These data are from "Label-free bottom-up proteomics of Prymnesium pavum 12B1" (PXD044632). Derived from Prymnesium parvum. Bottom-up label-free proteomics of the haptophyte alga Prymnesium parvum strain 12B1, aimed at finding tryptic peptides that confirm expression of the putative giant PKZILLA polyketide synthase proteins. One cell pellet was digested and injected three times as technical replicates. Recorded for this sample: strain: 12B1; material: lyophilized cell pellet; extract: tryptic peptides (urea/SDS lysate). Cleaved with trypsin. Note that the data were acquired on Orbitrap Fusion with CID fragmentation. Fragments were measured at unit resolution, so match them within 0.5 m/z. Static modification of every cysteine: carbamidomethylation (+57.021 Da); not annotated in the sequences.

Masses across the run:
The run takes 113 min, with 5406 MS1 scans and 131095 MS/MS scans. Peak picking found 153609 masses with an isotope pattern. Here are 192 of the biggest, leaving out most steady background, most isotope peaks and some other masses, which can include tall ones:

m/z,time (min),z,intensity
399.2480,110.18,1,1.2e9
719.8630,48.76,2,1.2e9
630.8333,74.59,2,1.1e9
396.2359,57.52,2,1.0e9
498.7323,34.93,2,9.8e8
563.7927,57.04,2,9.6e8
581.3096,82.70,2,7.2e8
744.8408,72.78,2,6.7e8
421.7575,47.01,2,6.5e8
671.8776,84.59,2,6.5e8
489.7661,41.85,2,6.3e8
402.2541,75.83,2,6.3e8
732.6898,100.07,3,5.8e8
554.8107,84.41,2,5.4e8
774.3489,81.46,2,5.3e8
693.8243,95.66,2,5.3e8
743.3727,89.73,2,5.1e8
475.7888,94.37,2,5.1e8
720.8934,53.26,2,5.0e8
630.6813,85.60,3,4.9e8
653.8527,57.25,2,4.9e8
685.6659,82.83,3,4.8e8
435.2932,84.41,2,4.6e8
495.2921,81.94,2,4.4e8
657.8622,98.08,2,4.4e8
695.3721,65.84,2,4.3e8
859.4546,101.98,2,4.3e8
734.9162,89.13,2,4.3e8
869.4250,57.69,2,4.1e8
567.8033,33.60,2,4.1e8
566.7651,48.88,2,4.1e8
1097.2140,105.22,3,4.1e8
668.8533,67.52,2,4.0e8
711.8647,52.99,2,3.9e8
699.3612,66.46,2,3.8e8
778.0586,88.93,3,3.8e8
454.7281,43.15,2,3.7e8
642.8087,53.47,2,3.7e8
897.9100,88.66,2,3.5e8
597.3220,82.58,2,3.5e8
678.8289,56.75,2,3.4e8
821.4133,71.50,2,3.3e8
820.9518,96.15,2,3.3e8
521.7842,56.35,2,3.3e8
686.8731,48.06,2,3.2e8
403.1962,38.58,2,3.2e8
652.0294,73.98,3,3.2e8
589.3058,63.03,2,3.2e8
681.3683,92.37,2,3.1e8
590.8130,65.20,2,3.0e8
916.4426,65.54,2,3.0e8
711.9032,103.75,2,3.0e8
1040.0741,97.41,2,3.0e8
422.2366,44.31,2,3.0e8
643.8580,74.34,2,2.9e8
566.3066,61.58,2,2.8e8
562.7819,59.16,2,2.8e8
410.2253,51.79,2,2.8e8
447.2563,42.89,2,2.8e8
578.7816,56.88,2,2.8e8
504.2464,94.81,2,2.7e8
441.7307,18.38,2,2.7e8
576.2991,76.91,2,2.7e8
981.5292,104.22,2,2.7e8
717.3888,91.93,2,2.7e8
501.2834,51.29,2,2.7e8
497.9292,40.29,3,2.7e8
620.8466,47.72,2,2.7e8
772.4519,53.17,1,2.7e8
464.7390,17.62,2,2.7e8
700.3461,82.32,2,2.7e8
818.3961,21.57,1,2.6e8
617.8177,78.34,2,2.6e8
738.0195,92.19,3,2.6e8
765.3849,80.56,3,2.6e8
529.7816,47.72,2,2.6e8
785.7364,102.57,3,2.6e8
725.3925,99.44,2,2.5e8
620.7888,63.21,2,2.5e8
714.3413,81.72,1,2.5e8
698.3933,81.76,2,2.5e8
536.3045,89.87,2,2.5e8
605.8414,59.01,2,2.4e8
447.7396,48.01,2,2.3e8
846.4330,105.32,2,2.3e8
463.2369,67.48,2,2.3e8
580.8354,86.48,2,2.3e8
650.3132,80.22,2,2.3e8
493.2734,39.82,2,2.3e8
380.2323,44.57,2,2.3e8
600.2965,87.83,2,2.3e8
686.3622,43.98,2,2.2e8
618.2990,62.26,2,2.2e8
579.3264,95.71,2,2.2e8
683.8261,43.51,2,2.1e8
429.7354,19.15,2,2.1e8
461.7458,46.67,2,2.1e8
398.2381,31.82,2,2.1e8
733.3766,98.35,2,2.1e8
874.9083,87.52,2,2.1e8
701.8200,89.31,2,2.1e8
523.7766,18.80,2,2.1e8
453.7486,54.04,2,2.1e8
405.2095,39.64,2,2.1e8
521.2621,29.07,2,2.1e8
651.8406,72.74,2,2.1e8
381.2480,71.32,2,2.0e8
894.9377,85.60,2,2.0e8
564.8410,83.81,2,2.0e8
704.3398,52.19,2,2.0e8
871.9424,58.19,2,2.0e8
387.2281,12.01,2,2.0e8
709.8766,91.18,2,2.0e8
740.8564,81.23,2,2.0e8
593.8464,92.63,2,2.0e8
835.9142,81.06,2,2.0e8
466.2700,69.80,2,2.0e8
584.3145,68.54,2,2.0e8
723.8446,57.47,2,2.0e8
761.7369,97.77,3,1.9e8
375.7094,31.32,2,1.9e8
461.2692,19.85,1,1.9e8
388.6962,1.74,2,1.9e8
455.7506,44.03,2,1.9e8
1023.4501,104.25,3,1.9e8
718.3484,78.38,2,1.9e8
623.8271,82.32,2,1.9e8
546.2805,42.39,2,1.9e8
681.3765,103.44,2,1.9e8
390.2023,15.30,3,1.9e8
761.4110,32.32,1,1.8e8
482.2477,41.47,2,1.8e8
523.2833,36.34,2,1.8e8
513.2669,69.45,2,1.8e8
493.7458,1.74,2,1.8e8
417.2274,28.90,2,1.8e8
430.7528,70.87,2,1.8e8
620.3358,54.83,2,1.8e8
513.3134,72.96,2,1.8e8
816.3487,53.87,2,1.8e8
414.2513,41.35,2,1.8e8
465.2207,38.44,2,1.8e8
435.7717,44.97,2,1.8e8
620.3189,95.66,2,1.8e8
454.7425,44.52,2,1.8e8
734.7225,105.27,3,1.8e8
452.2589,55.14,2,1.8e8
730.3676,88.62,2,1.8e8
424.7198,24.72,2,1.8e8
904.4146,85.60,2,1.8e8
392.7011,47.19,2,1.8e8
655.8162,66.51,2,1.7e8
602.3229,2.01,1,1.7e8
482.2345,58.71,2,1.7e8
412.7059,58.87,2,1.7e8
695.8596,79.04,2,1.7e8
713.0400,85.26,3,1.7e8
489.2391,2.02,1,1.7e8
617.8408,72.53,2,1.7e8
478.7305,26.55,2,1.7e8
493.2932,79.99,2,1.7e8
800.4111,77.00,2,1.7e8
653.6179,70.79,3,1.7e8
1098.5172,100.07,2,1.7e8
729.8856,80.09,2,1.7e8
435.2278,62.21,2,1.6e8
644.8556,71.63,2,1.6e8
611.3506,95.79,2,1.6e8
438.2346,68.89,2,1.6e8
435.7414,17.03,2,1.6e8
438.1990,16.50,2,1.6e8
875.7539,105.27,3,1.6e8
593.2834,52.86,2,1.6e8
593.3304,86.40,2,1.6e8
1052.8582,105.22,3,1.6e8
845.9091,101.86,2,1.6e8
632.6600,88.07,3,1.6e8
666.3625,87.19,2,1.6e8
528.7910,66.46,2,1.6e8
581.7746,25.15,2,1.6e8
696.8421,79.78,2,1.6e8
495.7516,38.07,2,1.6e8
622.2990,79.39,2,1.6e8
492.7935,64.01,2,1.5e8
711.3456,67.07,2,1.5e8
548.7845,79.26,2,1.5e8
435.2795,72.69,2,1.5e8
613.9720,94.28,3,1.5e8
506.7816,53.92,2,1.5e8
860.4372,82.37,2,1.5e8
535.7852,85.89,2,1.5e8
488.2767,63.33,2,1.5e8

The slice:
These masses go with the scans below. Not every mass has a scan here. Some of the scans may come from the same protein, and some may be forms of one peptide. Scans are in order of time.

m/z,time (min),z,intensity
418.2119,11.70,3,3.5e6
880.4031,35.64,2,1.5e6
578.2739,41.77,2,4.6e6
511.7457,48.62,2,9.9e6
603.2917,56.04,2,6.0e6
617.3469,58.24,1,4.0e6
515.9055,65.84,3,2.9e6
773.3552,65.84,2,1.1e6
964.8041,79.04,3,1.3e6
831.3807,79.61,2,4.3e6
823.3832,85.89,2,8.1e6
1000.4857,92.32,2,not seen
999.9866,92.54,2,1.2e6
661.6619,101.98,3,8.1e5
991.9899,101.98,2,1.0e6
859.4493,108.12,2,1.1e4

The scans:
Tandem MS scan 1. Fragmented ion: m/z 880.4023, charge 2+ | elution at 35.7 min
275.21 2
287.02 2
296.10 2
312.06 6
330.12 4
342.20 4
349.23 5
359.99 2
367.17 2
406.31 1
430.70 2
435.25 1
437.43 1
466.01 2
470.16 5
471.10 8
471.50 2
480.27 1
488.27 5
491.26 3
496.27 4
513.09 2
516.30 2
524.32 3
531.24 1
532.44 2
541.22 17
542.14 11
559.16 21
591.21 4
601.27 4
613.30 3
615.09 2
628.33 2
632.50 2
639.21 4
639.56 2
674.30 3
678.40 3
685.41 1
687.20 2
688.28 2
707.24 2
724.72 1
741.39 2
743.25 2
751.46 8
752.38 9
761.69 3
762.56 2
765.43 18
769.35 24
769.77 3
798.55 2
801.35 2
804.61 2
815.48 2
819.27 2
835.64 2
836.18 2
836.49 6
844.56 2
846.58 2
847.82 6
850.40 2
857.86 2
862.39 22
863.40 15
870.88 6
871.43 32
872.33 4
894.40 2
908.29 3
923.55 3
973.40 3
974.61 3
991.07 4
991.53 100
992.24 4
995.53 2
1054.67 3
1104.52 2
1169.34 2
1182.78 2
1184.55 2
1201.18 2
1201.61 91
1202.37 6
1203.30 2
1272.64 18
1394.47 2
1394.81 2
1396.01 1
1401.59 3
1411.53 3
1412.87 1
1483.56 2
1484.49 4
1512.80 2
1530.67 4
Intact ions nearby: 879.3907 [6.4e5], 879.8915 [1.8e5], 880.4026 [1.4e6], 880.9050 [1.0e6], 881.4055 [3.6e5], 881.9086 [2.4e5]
Interpretation: QTEEAPLPESSNQSSR [0.99]
Protein: Uncharacterized protein (AB1Y20_019270, A0AB34JS19)
Peak assignments: 342.20 is b3-17 | 349.23 is y3 | 470.16 is b4-18 | 471.10 is b4-17 | 488.27 is b4 | 496.27 is y9^2 | 541.22 is b5-18 | 559.16 is b5 | 591.21 is y5 | 639.21 is b6-17 | 678.40 is y6 | 741.39 is a7 | 751.46 is b7-18 | 752.38 is b7-17 | 765.43 is y7 | 769.35 is b7 | 871.43 is p-18^2 | 894.40 is y8 | 973.40 is y9-18 | 991.53 is y9 | 995.53 is b9 | 1104.52 is y10 | 1184.55 is y11-17 | 1201.61 is y11 | 1272.64 is y12 | 1411.53 is b13 | 1512.80 is y14-18 | 1530.67 is y14

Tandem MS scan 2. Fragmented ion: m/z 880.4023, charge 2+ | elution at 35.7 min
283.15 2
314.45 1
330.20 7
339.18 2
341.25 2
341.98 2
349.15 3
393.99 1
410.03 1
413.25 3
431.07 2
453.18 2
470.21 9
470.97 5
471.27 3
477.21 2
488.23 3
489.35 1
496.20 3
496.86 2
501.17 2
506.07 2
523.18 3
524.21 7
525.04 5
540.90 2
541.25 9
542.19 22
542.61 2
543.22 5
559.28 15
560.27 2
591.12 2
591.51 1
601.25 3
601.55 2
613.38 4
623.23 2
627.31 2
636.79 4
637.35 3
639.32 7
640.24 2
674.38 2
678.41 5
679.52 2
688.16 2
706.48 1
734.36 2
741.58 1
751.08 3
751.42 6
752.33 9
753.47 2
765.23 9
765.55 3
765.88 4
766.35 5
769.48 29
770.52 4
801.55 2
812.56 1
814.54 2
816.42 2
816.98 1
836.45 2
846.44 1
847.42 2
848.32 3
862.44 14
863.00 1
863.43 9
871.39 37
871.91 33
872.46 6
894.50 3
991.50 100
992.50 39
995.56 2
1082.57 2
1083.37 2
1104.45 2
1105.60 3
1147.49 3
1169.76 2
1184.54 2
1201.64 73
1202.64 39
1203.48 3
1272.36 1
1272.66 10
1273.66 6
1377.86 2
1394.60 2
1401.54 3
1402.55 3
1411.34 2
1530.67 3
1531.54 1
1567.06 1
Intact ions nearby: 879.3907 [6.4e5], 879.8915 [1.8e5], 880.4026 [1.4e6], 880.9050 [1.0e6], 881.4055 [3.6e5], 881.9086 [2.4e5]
The same precursor as scan 1 and at about the same time. Recurring here: scan 1's y3, y6, y7, y8, y9, y11, y12 and y14.
Interpretation: QTEEAPLPESSNQSSR [0.99]
Protein: Uncharacterized protein (AB1Y20_019270, A0AB34JS19)
Peak assignments: 349.15 is y3 | 470.21 is b4-18 | 477.21 is y4 | 488.23 is b4 | 489.35 is b4 isotope | 541.25 is b5-18 | 542.19 is b5-17 | 559.28 is b5 | 560.27 is b5 isotope | 639.32 is b6-17 | 640.24 is b6-17 isotope | 678.41 is y6 | 679.52 is y6 isotope | 751.42 is b7-18 | 752.33 is b7-17 | 753.47 is b7-17 isotope | 765.23 is y7 | 765.88 is y14^2 | 769.48 is b7 | 770.52 is b7 isotope | 816.42 is y15^2 | 871.39 is p-18^2 | 894.50 is y8 | 991.50 is y9 | 992.50 is y9 isotope | 995.56 is b9 | 1082.57 is b10 | 1184.54 is y11-17 | 1201.64 is y11 | 1202.64 is y11 isotope | 1272.66 is y12 | 1273.66 is y12 isotope | 1530.67 is y14 | 1531.54 is y14 isotope

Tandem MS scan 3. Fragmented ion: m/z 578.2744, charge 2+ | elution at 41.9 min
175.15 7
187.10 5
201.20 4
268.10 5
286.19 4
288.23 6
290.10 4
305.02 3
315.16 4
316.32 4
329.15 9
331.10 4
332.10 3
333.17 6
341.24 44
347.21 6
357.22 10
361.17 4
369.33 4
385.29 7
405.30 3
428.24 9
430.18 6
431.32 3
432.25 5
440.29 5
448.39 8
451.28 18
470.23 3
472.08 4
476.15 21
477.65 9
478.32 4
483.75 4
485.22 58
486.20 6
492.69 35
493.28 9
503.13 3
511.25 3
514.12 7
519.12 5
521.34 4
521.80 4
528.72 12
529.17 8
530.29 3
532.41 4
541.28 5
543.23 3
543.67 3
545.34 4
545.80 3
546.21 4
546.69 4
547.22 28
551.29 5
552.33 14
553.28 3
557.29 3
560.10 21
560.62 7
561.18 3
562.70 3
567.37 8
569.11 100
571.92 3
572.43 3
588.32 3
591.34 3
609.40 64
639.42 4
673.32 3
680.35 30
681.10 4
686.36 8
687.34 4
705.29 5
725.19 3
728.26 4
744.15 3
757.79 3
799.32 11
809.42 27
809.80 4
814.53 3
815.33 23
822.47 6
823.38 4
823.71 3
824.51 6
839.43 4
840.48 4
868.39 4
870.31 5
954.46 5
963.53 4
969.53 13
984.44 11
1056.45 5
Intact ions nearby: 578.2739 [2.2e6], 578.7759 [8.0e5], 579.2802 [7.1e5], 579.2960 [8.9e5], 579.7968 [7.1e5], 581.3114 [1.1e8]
Interpretation: VSCEAGTYIR [0.99]
Protein: Uncharacterized protein (AB1Y20_015539, A0AB34K166)
Peak assignments: 175.15 is y1 | 187.10 is b2 | 288.23 is y2 | 329.15 is b3-18 | 347.21 is b3 | 451.28 is y3 | 476.15 is b4 | 485.22 is y8^2 | 528.72 is y9^2 | 529.17 is b5-18 | 530.29 is b5-18 isotope | 547.22 is b5 | 552.33 is y4 | 553.28 is y4 isotope | 569.11 is p-18^2 | 591.34 is y5-18 | 609.40 is y5 | 680.35 is y6 | 705.29 is b7 | 809.42 is y7 | 868.39 is b8 | 963.53 is b9-18 | 969.53 is y8 | 1056.45 is y9

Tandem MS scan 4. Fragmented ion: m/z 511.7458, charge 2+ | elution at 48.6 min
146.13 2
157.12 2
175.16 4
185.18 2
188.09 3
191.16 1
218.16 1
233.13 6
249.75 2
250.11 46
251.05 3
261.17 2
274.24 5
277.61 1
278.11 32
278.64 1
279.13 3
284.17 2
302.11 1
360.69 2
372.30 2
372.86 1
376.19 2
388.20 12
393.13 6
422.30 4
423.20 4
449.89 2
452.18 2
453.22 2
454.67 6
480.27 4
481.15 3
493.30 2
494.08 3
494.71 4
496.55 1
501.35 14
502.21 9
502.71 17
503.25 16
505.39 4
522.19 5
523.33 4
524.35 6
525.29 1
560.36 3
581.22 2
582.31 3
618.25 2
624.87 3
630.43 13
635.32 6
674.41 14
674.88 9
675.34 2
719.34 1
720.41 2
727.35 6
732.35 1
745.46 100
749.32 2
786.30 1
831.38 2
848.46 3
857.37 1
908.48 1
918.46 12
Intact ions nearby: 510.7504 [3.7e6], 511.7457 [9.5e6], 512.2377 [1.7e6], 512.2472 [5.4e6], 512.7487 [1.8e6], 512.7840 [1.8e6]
Interpretation: NYDELNVR [0.99]
Protein: Uncharacterized protein (AB1Y20_015539, A0AB34K166)
Peak assignments: 157.12 is y1-18 | 175.16 is y1 | 250.11 is a2 | 261.17 is b2-17 | 274.24 is y2 | 278.11 is b2 | 388.20 is y3 | 393.13 is b3 | 501.35 is y4 | 502.71 is p-18^2 | 522.19 is b4 | 630.43 is y5 | 635.32 is b5 | 727.35 is y6-18 | 745.46 is y6 | 749.32 is b6 | 848.46 is b7

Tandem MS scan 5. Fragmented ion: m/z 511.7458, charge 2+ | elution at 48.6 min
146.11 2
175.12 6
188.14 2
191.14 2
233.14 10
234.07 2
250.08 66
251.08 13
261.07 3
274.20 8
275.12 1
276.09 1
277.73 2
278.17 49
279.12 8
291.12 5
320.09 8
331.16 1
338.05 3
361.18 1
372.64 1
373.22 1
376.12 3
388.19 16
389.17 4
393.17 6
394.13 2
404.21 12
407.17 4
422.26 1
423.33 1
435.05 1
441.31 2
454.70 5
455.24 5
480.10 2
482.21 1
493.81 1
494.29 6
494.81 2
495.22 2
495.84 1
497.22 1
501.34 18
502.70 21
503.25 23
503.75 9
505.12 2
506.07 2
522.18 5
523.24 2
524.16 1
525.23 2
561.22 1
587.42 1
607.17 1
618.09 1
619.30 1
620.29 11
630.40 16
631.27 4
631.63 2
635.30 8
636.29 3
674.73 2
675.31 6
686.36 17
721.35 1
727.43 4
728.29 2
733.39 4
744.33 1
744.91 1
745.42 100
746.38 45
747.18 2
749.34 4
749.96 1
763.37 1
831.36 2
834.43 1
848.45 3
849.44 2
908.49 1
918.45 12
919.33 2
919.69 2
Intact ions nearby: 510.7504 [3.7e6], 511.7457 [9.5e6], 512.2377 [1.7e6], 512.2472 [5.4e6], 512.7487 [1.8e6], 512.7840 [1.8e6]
Same precursor as scan 4 and at about the same time. The peaks in common include scan 4's b6, b7, y1, y2, y3, y4, y5 and y6.
Interpretation: NYDELNVR [0.99]
Protein: Uncharacterized protein (AB1Y20_015539, A0AB34K166)
Peak assignments: 175.12 is y1 | 250.08 is a2 | 261.07 is b2-17 | 274.20 is y2 | 278.17 is b2 | 376.12 is b3-17 | 388.19 is y3 | 389.17 is y3 isotope | 393.17 is b3 | 394.13 is b3 isotope | 454.70 is y7^2 | 494.29 is a4 | 501.34 is y4 | 502.70 is p-18^2 | 505.12 is b4-17 | 522.18 is b4 | 523.24 is b4 isotope | 630.40 is y5 | 631.27 is y5 isotope | 635.30 is b5 | 636.29 is b5 isotope | 727.43 is y6-18 | 745.42 is y6 | 746.38 is y6 isotope | 749.34 is b6 | 831.36 is b7-17 | 848.45 is b7 | 849.44 is b7 isotope

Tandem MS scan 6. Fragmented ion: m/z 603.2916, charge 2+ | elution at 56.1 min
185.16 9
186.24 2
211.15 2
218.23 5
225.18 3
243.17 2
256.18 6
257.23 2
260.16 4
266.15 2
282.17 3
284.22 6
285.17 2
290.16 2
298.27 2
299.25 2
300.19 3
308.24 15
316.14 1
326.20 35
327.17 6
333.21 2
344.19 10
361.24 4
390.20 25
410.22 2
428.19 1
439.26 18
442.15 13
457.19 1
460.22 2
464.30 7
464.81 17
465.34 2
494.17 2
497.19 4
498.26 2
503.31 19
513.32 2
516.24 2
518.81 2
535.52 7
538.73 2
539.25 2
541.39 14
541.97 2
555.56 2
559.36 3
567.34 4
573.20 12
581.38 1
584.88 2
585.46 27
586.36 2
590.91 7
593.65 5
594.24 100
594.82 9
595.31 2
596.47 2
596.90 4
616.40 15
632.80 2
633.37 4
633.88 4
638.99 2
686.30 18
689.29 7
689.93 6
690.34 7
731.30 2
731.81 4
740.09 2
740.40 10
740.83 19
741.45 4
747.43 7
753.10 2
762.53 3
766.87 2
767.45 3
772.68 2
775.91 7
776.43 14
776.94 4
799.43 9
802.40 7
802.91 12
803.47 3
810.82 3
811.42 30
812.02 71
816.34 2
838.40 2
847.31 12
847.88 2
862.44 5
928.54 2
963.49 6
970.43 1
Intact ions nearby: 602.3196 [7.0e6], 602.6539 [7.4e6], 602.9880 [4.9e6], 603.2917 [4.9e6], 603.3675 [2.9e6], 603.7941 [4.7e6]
Interpretation: QNTDMLLGDAK [0.99]
Protein: NAD(P) transhydrogenase, mitochondrial (AB1Y20_018514, A0AB34JNV4)
Peak assignments: 218.23 is y2 | 225.18 is b2-18 | 243.17 is b2 | 326.20 is b3-18 | 333.21 is y3 | 344.19 is b3 | 390.20 is y4 | 442.15 is b4-17 | 503.31 is y5 | 573.20 is b5-17 | 594.24 is p-18^2 | 616.40 is y6 | 686.30 is b6-17 | 747.43 is y7 | 799.43 is b7-17 | 862.44 is y8 | 963.49 is y9

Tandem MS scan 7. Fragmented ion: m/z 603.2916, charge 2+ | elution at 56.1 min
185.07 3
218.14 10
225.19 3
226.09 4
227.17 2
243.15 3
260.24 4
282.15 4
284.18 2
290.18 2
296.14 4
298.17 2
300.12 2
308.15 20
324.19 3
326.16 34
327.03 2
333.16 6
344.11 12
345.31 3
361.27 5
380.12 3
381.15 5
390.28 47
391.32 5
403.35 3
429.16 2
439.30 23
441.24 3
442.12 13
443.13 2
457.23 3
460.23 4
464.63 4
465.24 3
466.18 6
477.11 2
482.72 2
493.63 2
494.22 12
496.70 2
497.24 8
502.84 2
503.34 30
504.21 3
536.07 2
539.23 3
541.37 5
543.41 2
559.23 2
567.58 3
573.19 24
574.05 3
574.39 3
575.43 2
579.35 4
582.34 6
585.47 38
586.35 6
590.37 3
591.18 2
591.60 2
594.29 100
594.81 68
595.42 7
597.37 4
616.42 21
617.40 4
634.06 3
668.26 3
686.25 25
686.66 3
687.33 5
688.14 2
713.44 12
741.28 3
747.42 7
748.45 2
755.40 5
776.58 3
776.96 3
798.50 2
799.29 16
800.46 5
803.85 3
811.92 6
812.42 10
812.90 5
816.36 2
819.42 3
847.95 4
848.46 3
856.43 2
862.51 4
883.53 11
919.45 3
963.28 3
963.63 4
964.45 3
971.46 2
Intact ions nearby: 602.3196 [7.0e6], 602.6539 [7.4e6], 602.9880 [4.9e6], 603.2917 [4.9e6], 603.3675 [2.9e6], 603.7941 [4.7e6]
The same precursor as scan 6 and at about the same time. Shared peaks include that scan's b3, y2, y3, y4, y5, y6, y7 and y8.
Interpretation: QNTDMLLGDAK [0.99]
Protein: NAD(P) transhydrogenase, mitochondrial (AB1Y20_018514, A0AB34JNV4)
Peak assignments: 218.14 is y2 | 225.19 is b2-18 | 226.09 is b2-17 | 243.15 is b2 | 326.16 is b3-18 | 333.16 is y3 | 344.11 is b3 | 390.28 is y4 | 391.32 is y4 isotope | 441.24 is b4-18 | 442.12 is b4-17 | 443.13 is b4-17 isotope | 503.34 is y5 | 504.21 is y5 isotope | 573.19 is b5-17 | 574.05 is b5-17 isotope | 594.29 is p-18^2 | 616.42 is y6 | 617.40 is y6 isotope | 686.25 is b6-17 | 747.42 is y7 | 748.45 is y7 isotope | 798.50 is b7-18 | 816.36 is b7 | 856.43 is b8-17 | 862.51 is y8 | 971.46 is b9-17

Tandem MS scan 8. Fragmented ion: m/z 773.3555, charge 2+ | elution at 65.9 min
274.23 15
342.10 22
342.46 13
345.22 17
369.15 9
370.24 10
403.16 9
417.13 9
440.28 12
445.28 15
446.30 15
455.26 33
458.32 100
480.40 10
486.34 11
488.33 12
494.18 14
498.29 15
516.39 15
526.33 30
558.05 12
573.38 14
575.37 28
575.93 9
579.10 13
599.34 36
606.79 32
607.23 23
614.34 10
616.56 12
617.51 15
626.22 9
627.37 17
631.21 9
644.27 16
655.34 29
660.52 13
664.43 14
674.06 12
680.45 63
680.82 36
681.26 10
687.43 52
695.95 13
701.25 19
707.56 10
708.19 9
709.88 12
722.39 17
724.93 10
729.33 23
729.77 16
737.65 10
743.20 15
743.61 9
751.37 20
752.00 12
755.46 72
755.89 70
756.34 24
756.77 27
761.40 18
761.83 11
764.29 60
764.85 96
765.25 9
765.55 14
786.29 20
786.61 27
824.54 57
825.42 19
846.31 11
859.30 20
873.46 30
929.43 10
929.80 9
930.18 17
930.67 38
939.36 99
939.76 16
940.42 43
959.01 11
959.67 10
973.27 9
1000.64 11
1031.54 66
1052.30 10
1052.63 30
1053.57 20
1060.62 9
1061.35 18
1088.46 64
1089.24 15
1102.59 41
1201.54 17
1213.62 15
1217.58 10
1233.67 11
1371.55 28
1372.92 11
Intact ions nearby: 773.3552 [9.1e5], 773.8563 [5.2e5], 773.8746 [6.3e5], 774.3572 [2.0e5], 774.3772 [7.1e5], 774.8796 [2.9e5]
Interpretation: GEFCIDHNDIAVR [0.99]
Protein: NAD(P) transhydrogenase, mitochondrial (AB1Y20_018514, A0AB34JNV4)
Peak assignments: 274.23 is y2 | 345.22 is y3 | 440.28 is y4-18 | 458.32 is y4 | 494.18 is b4 | 573.38 is y5 | 606.79 is y10^2 | 607.23 is b5 | 680.45 is y11^2 | 687.43 is y6 | 722.39 is b6 | 764.29 is p-18^2 | 824.54 is y7 | 825.42 is y7 isotope | 859.30 is b7 | 939.36 is y8 | 973.27 is b8 | 1052.63 is y9 | 1053.57 is y9 isotope | 1088.46 is b9 | 1201.54 is b10 | 1371.55 is b12

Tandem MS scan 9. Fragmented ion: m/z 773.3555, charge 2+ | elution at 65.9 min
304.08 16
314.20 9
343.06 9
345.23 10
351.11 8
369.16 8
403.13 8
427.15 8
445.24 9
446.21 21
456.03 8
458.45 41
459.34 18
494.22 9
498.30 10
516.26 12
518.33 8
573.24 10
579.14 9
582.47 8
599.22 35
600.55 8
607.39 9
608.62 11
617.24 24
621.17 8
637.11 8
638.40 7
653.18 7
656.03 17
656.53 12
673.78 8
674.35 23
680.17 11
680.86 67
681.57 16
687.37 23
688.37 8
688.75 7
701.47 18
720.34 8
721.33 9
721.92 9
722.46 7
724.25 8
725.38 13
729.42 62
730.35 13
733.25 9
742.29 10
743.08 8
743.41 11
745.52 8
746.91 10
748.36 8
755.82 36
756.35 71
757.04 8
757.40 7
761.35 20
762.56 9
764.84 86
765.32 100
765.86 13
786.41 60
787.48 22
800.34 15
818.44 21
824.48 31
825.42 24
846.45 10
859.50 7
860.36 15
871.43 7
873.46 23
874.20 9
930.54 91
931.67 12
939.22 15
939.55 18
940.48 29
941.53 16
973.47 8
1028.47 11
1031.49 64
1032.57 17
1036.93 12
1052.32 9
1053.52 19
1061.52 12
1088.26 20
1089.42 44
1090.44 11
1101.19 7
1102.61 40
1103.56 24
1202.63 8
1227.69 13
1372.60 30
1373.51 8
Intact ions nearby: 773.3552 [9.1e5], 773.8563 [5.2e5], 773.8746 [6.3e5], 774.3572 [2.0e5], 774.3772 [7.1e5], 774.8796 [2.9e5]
The same precursor as scan 8 and at about the same time. Recurring here: scan 8's b8, b9, y3, y4, y5, y6, y7 and y8.
Interpretation: GEFCIDHNDIAVR [0.90]
Protein: NAD(P) transhydrogenase, mitochondrial (AB1Y20_018514, A0AB34JNV4)
Peak assignments: 345.23 is y3 | 458.45 is y4 | 494.22 is b4 | 573.24 is y5 | 607.39 is b5 | 687.37 is y6 | 688.37 is y6 isotope | 765.32 is p-17^2 | 824.48 is y7 | 859.50 is b7 | 939.55 is y8 | 973.47 is b8 | 1088.26 is b9

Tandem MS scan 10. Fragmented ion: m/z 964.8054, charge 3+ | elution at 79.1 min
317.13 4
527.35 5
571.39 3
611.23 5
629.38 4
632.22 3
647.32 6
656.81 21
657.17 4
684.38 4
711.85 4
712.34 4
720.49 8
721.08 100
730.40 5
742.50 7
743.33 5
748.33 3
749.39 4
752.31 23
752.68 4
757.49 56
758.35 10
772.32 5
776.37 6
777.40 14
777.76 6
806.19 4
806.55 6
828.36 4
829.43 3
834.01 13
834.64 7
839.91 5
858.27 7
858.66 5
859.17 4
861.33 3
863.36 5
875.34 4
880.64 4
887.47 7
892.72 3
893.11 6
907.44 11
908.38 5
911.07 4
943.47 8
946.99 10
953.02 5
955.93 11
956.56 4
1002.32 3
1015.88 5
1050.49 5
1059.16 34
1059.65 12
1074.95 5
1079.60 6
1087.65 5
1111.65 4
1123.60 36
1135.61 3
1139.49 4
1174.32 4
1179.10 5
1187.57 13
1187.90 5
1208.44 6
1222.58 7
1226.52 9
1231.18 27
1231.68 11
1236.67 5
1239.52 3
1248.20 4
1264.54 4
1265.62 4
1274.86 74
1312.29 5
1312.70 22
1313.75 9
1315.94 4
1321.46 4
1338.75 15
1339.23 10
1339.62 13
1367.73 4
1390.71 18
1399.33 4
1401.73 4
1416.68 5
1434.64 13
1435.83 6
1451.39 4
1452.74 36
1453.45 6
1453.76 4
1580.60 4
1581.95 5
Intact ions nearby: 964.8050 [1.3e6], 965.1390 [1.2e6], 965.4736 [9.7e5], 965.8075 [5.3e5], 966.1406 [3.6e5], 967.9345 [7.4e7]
Interpretation: SEGASSQESTDFLIKPQQTTPPLDTSK [0.99]
Protein: Uncharacterized protein (AB1Y20_015539, A0AB34K166)
Peak assignments: 647.32 is b7 | 656.81 is y12^2 | 721.08 is y13^2 | 757.49 is y7 | 776.37 is b8 | 777.40 is y14^2 | 834.01 is y15^2 | 863.36 is b9 | 907.44 is y16^2 | 1059.16 is y19^2 | 1087.65 is y10 | 1123.60 is y20^2 | 1187.57 is y21^2 | 1226.52 is b12 | 1231.18 is y22^2 | 1274.86 is y23^2 | 1312.70 is y12 | 1313.75 is y12 isotope | 1338.75 is y25^2 | 1434.64 is b14-18 | 1435.83 is b14-18 isotope | 1452.74 is b14

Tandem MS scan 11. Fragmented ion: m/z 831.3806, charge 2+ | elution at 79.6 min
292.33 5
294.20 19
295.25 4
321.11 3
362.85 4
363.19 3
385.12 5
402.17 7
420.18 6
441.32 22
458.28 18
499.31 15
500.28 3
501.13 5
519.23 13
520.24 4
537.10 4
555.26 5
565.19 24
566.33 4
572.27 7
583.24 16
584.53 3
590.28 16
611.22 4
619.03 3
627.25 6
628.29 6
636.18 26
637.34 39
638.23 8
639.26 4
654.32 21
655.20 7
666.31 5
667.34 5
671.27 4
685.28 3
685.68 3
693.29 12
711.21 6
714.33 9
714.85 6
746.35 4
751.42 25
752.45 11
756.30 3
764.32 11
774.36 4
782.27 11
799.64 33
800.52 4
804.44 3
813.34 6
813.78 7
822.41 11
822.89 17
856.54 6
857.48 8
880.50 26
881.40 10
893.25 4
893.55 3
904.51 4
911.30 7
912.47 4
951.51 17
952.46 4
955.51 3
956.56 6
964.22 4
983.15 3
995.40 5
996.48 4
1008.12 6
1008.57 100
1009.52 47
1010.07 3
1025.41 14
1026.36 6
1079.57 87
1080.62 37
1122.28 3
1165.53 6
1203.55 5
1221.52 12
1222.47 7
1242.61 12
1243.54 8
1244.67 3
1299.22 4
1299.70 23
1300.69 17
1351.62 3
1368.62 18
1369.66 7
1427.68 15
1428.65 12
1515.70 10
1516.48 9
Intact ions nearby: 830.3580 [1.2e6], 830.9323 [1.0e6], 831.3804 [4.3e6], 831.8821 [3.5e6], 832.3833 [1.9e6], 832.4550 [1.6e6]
Interpretation: SM[Oxidation]GAGYAGAENPVFFK [0.99]
Protein: NAD(P) transhydrogenase, mitochondrial (AB1Y20_018514, A0AB34JNV4)
Peak assignments: 294.20 is y2 | 363.19 is b4 | 402.17 is b5-18 | 420.18 is b5 | 441.32 is y3 | 555.26 is a6 | 565.19 is b6-18 | 566.33 is b6-18 isotope | 583.24 is b6 | 636.18 is b7-18 | 637.34 is y5 | 638.23 is y5 isotope | 654.32 is b7 | 655.20 is b7 isotope | 693.29 is b8-18 | 711.21 is b8 | 714.33 is y14^2 | 751.42 is y6 | 752.45 is y6 isotope | 764.32 is b9-18 | 782.27 is b9 | 822.41 is p-18^2 | 880.50 is y7 | 881.40 is y7 isotope | 911.30 is b10 | 912.47 is b10 isotope | 951.51 is y8 | 952.46 is y8 isotope | 1008.57 is y9 | 1009.52 is y9 isotope | 1025.41 is b11 | 1026.36 is b11 isotope | 1079.57 is y10 | 1080.62 is y10 isotope | 1203.55 is b13-18 | 1221.52 is b13 | 1222.47 is b13 isotope | 1242.61 is y11 | 1243.54 is y11 isotope | 1299.70 is y12 | 1300.69 is y12 isotope | 1351.62 is b14-17 | 1368.62 is b14 | 1369.66 is b14 isotope | 1427.68 is y14 | 1428.65 is y14 isotope | 1515.70 is b15

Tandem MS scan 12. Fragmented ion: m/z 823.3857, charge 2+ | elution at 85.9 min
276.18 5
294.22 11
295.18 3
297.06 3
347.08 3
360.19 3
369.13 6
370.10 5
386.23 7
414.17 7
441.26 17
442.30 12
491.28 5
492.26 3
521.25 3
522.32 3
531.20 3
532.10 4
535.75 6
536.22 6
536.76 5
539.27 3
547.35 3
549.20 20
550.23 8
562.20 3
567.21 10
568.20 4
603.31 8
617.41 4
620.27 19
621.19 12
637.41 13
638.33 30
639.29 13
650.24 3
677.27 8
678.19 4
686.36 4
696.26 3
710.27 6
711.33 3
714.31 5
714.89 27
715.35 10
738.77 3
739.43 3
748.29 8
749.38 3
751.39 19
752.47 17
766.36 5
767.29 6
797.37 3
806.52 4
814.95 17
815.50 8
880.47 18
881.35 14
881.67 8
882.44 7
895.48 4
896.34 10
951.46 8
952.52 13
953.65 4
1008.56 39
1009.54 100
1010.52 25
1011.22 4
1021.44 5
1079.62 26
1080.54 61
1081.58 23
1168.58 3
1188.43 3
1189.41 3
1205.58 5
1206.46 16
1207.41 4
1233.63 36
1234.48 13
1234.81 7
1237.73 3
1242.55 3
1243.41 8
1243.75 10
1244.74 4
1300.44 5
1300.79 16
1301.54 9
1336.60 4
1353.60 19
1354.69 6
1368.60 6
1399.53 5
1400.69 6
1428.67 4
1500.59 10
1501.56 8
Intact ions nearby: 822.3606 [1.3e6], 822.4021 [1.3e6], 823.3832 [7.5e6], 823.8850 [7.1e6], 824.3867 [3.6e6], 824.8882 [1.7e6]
Compared with scan 11, the neutral mass is about 15.99 Da lighter. Shared peaks include that scan's y3, y5, y6, y7, y8, y9, y10 and y11. Moved by the same mass: that scan's b4 to 347.08, b6 to 567.21, b7 to 638.33, b9 to 766.36, b10 to 895.48.
Interpretation: SMGAGYAGAENPVFFK [0.99]
Protein: NAD(P) transhydrogenase, mitochondrial (AB1Y20_018514, A0AB34JNV4)
Peak assignments: 294.22 is y2 | 347.08 is b4 | 386.23 is b5-18 | 441.26 is y3 | 522.32 is y4-18 | 539.27 is a6 | 549.20 is b6-18 | 550.23 is b6-18 isotope | 567.21 is b6 | 568.20 is b6 isotope | 620.27 is b7-18 | 637.41 is y5 | 638.33 is b7 | 639.29 is b7 isotope | 677.27 is b8-18 | 678.19 is b8-18 isotope | 748.29 is b9-18 | 749.38 is b9-18 isotope | 751.39 is y6 | 766.36 is b9 | 880.47 is y7 | 895.48 is b10 | 951.46 is y8 | 1008.56 is y9 | 1009.54 is b11 | 1010.52 is b11 isotope | 1079.62 is y10 | 1205.58 is b13 | 1242.55 is y11 | 1353.60 is y13-17 | 1354.69 is y13-17 isotope

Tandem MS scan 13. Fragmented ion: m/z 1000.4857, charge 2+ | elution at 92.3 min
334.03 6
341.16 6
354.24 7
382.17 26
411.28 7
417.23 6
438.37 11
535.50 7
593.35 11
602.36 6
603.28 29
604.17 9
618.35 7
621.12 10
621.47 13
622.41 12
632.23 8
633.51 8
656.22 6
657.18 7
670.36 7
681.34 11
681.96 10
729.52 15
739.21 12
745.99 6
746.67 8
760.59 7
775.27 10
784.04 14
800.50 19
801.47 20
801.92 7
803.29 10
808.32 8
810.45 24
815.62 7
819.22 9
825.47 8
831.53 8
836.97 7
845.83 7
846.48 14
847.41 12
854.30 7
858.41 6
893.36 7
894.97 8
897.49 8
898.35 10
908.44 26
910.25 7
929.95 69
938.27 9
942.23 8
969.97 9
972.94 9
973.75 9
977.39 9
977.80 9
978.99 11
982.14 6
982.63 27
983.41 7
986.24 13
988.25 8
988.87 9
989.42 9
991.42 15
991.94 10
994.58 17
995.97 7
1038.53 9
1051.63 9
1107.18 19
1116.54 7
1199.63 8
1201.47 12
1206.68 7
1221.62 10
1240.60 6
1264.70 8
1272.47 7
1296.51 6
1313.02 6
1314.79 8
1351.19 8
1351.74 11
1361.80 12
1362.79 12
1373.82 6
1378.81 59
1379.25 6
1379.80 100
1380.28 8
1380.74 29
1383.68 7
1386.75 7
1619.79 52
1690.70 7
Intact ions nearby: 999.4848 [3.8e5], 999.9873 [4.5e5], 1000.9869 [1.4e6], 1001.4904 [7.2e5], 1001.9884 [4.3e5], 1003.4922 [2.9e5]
Interpretation: GEM[Oxidation]TWPWTPPAPPPPPPK picked at isotope +1 [0.98]
Protein: NAD(P) transhydrogenase, mitochondrial (AB1Y20_018514, A0AB34JNV4)
Peak assignments: 334.03 is b3 | 341.16 is y3 | 417.23 is b4-18 | 438.37 is y4 | 535.50 is y5 | 593.35 is a5 | 603.28 is b5-18 | 604.17 is b5-18 isotope | 729.52 is y7 | 800.50 is y8 | 897.49 is y9 | 977.39 is a8 | 994.58 is y10 | 1199.63 is b10 | 1264.70 is y12-17 | 1361.80 is y13-17 | 1362.79 is y13-17 isotope | 1378.81 is y13

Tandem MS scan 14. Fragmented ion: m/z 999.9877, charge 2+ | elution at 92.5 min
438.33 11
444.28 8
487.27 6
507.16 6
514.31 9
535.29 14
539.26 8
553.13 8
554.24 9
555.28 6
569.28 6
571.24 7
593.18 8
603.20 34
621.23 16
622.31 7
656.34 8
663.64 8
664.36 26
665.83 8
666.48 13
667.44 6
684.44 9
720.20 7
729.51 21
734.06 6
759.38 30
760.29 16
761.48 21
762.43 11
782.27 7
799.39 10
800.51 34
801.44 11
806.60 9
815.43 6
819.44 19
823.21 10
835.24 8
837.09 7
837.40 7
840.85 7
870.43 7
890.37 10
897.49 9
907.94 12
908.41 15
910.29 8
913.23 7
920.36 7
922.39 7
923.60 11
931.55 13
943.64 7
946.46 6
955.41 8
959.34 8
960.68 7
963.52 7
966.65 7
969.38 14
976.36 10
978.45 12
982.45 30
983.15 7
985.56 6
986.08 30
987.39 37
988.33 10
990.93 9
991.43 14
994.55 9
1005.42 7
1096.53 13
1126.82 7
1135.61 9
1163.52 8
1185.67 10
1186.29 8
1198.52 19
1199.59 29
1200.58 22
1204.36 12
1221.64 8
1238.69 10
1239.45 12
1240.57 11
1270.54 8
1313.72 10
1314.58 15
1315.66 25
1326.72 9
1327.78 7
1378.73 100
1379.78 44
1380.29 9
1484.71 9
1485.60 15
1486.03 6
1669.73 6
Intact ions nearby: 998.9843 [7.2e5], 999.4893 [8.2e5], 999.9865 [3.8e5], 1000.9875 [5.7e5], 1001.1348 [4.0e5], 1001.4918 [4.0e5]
Interpretation: GEM[Oxidation]TWPWTPPAPPPPPPK [0.90]
Protein: NAD(P) transhydrogenase, mitochondrial (AB1Y20_018514, A0AB34JNV4)
Peak assignments: 438.33 is y4 | 535.29 is y5 | 593.18 is a5 | 603.20 is b5-18 | 621.23 is b5 | 622.31 is b5 isotope | 729.51 is y7 | 800.51 is y8 | 801.44 is y8 isotope | 897.49 is y9 | 987.39 is b8-18 | 988.33 is b8-18 isotope | 990.93 is p-18^2 | 994.55 is y10 | 1005.42 is b8 | 1199.59 is b10 | 1200.58 is b10 isotope | 1270.54 is b11 | 1378.73 is y13 | 1379.78 is y13 isotope

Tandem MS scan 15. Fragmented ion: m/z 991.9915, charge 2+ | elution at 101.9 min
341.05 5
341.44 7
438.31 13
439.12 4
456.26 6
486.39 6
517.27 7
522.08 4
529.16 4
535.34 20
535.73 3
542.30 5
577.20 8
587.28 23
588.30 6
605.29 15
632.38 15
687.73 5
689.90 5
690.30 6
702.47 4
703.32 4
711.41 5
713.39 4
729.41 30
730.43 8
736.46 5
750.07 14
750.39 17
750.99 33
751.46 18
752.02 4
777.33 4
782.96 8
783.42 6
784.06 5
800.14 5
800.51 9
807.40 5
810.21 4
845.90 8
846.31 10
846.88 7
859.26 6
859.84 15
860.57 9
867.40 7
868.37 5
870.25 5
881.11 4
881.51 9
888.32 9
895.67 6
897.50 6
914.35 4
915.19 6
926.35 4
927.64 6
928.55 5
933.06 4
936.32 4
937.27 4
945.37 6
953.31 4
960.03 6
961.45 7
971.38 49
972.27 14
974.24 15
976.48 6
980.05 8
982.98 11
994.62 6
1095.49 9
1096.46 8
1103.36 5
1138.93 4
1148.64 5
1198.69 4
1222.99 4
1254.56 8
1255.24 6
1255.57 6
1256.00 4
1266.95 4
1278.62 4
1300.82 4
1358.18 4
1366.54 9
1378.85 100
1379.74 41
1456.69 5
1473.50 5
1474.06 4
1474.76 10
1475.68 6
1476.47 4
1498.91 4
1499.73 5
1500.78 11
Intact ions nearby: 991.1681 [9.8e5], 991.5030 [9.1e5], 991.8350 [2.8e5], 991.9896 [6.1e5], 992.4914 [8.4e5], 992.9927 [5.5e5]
Relative to scan 14, the neutral mass is about 15.99 Da lighter. The peaks in common include scan 14's y4, y5, y7, y8, y9, y10 and y13. Moved by the same mass: that scan's b5 to 605.29, b11 to 1254.56.
Interpretation: GEMTWPWTPPAPPPPPPK [0.99]
Protein: NAD(P) transhydrogenase, mitochondrial (AB1Y20_018514, A0AB34JNV4)
Peak assignments: 438.31 is y4 | 439.12 is y4 isotope | 535.34 is y5 | 577.20 is a5 | 587.28 is b5-18 | 588.30 is b5-18 isotope | 605.29 is b5 | 632.38 is y6 | 702.47 is b6 | 711.41 is y7-18 | 729.41 is y7 | 730.43 is y7 isotope | 782.96 is y14^2 | 800.51 is y8 | 888.32 is b7 | 897.50 is y9 | 961.45 is a8 | 971.38 is b8-18 | 972.27 is b8-18 isotope | 982.98 is p-18^2 | 994.62 is y10 | 1254.56 is b11 | 1378.85 is y13 | 1379.74 is y13 isotope

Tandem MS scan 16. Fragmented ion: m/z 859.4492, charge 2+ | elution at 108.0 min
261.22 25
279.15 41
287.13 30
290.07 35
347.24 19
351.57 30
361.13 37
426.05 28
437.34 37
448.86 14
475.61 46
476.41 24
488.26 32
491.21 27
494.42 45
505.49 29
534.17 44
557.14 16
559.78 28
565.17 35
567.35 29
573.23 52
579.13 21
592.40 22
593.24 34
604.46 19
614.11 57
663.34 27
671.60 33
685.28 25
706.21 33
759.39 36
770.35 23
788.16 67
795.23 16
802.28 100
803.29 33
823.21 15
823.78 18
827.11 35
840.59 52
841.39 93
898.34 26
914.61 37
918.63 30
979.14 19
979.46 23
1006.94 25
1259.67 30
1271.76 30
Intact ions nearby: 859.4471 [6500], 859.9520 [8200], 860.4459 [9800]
Interpretation: unidentified

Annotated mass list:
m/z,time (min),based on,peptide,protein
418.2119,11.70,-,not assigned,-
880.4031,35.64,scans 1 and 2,QTEEAPLPESSNQSSR,Uncharacterized protein (A0AB34JS19)
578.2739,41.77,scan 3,VSCEAGTYIR,Uncharacterized protein (A0AB34K166)
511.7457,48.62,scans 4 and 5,NYDELNVR,Uncharacterized protein (A0AB34K166)
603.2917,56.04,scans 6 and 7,QNTDMLLGDAK,"NAD(P) transhydrogenase, mitochondrial (A0AB34JNV4)"
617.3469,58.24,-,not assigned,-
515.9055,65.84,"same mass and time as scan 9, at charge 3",GEFCIDHNDIAVR,"NAD(P) transhydrogenase, mitochondrial (A0AB34JNV4)"
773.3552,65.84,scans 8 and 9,GEFCIDHNDIAVR,"NAD(P) transhydrogenase, mitochondrial (A0AB34JNV4)"
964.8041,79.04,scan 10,SEGASSQESTDFLIKPQQTTPPLDTSK,Uncharacterized protein (A0AB34K166)
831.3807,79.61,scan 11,SM[Oxidation]GAGYAGAENPVFFK,"NAD(P) transhydrogenase, mitochondrial (A0AB34JNV4)"
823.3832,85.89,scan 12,SMGAGYAGAENPVFFK,"NAD(P) transhydrogenase, mitochondrial (A0AB34JNV4)"
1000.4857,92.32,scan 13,GEM[Oxidation]TWPWTPPAPPPPPPK picked at isotope +1,"NAD(P) transhydrogenase, mitochondrial (A0AB34JNV4)"
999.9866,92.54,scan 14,GEM[Oxidation]TWPWTPPAPPPPPPK,"NAD(P) transhydrogenase, mitochondrial (A0AB34JNV4)"
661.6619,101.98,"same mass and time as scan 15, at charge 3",GEMTWPWTPPAPPPPPPK,"NAD(P) transhydrogenase, mitochondrial (A0AB34JNV4)"
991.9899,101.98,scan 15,GEMTWPWTPPAPPPPPPK,"NAD(P) transhydrogenase, mitochondrial (A0AB34JNV4)"
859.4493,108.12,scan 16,not assigned,-

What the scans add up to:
- Scans 3, 4, 5 and 10: 3 peptides of Uncharacterized protein (AB1Y20_015539, A0AB34K166). These scans cover residues 14-40, 47-54 and 207-216 of its 462 residues.
- Scans 6, 7, 8, 9, 11, 12, 13, 14 and 15: 4 peptides of NAD(P) transhydrogenase, mitochondrial (AB1Y20_018514, A0AB34JNV4). These scans cover residues 377-389, 397-414 and 1006-1032 of its 1044 residues.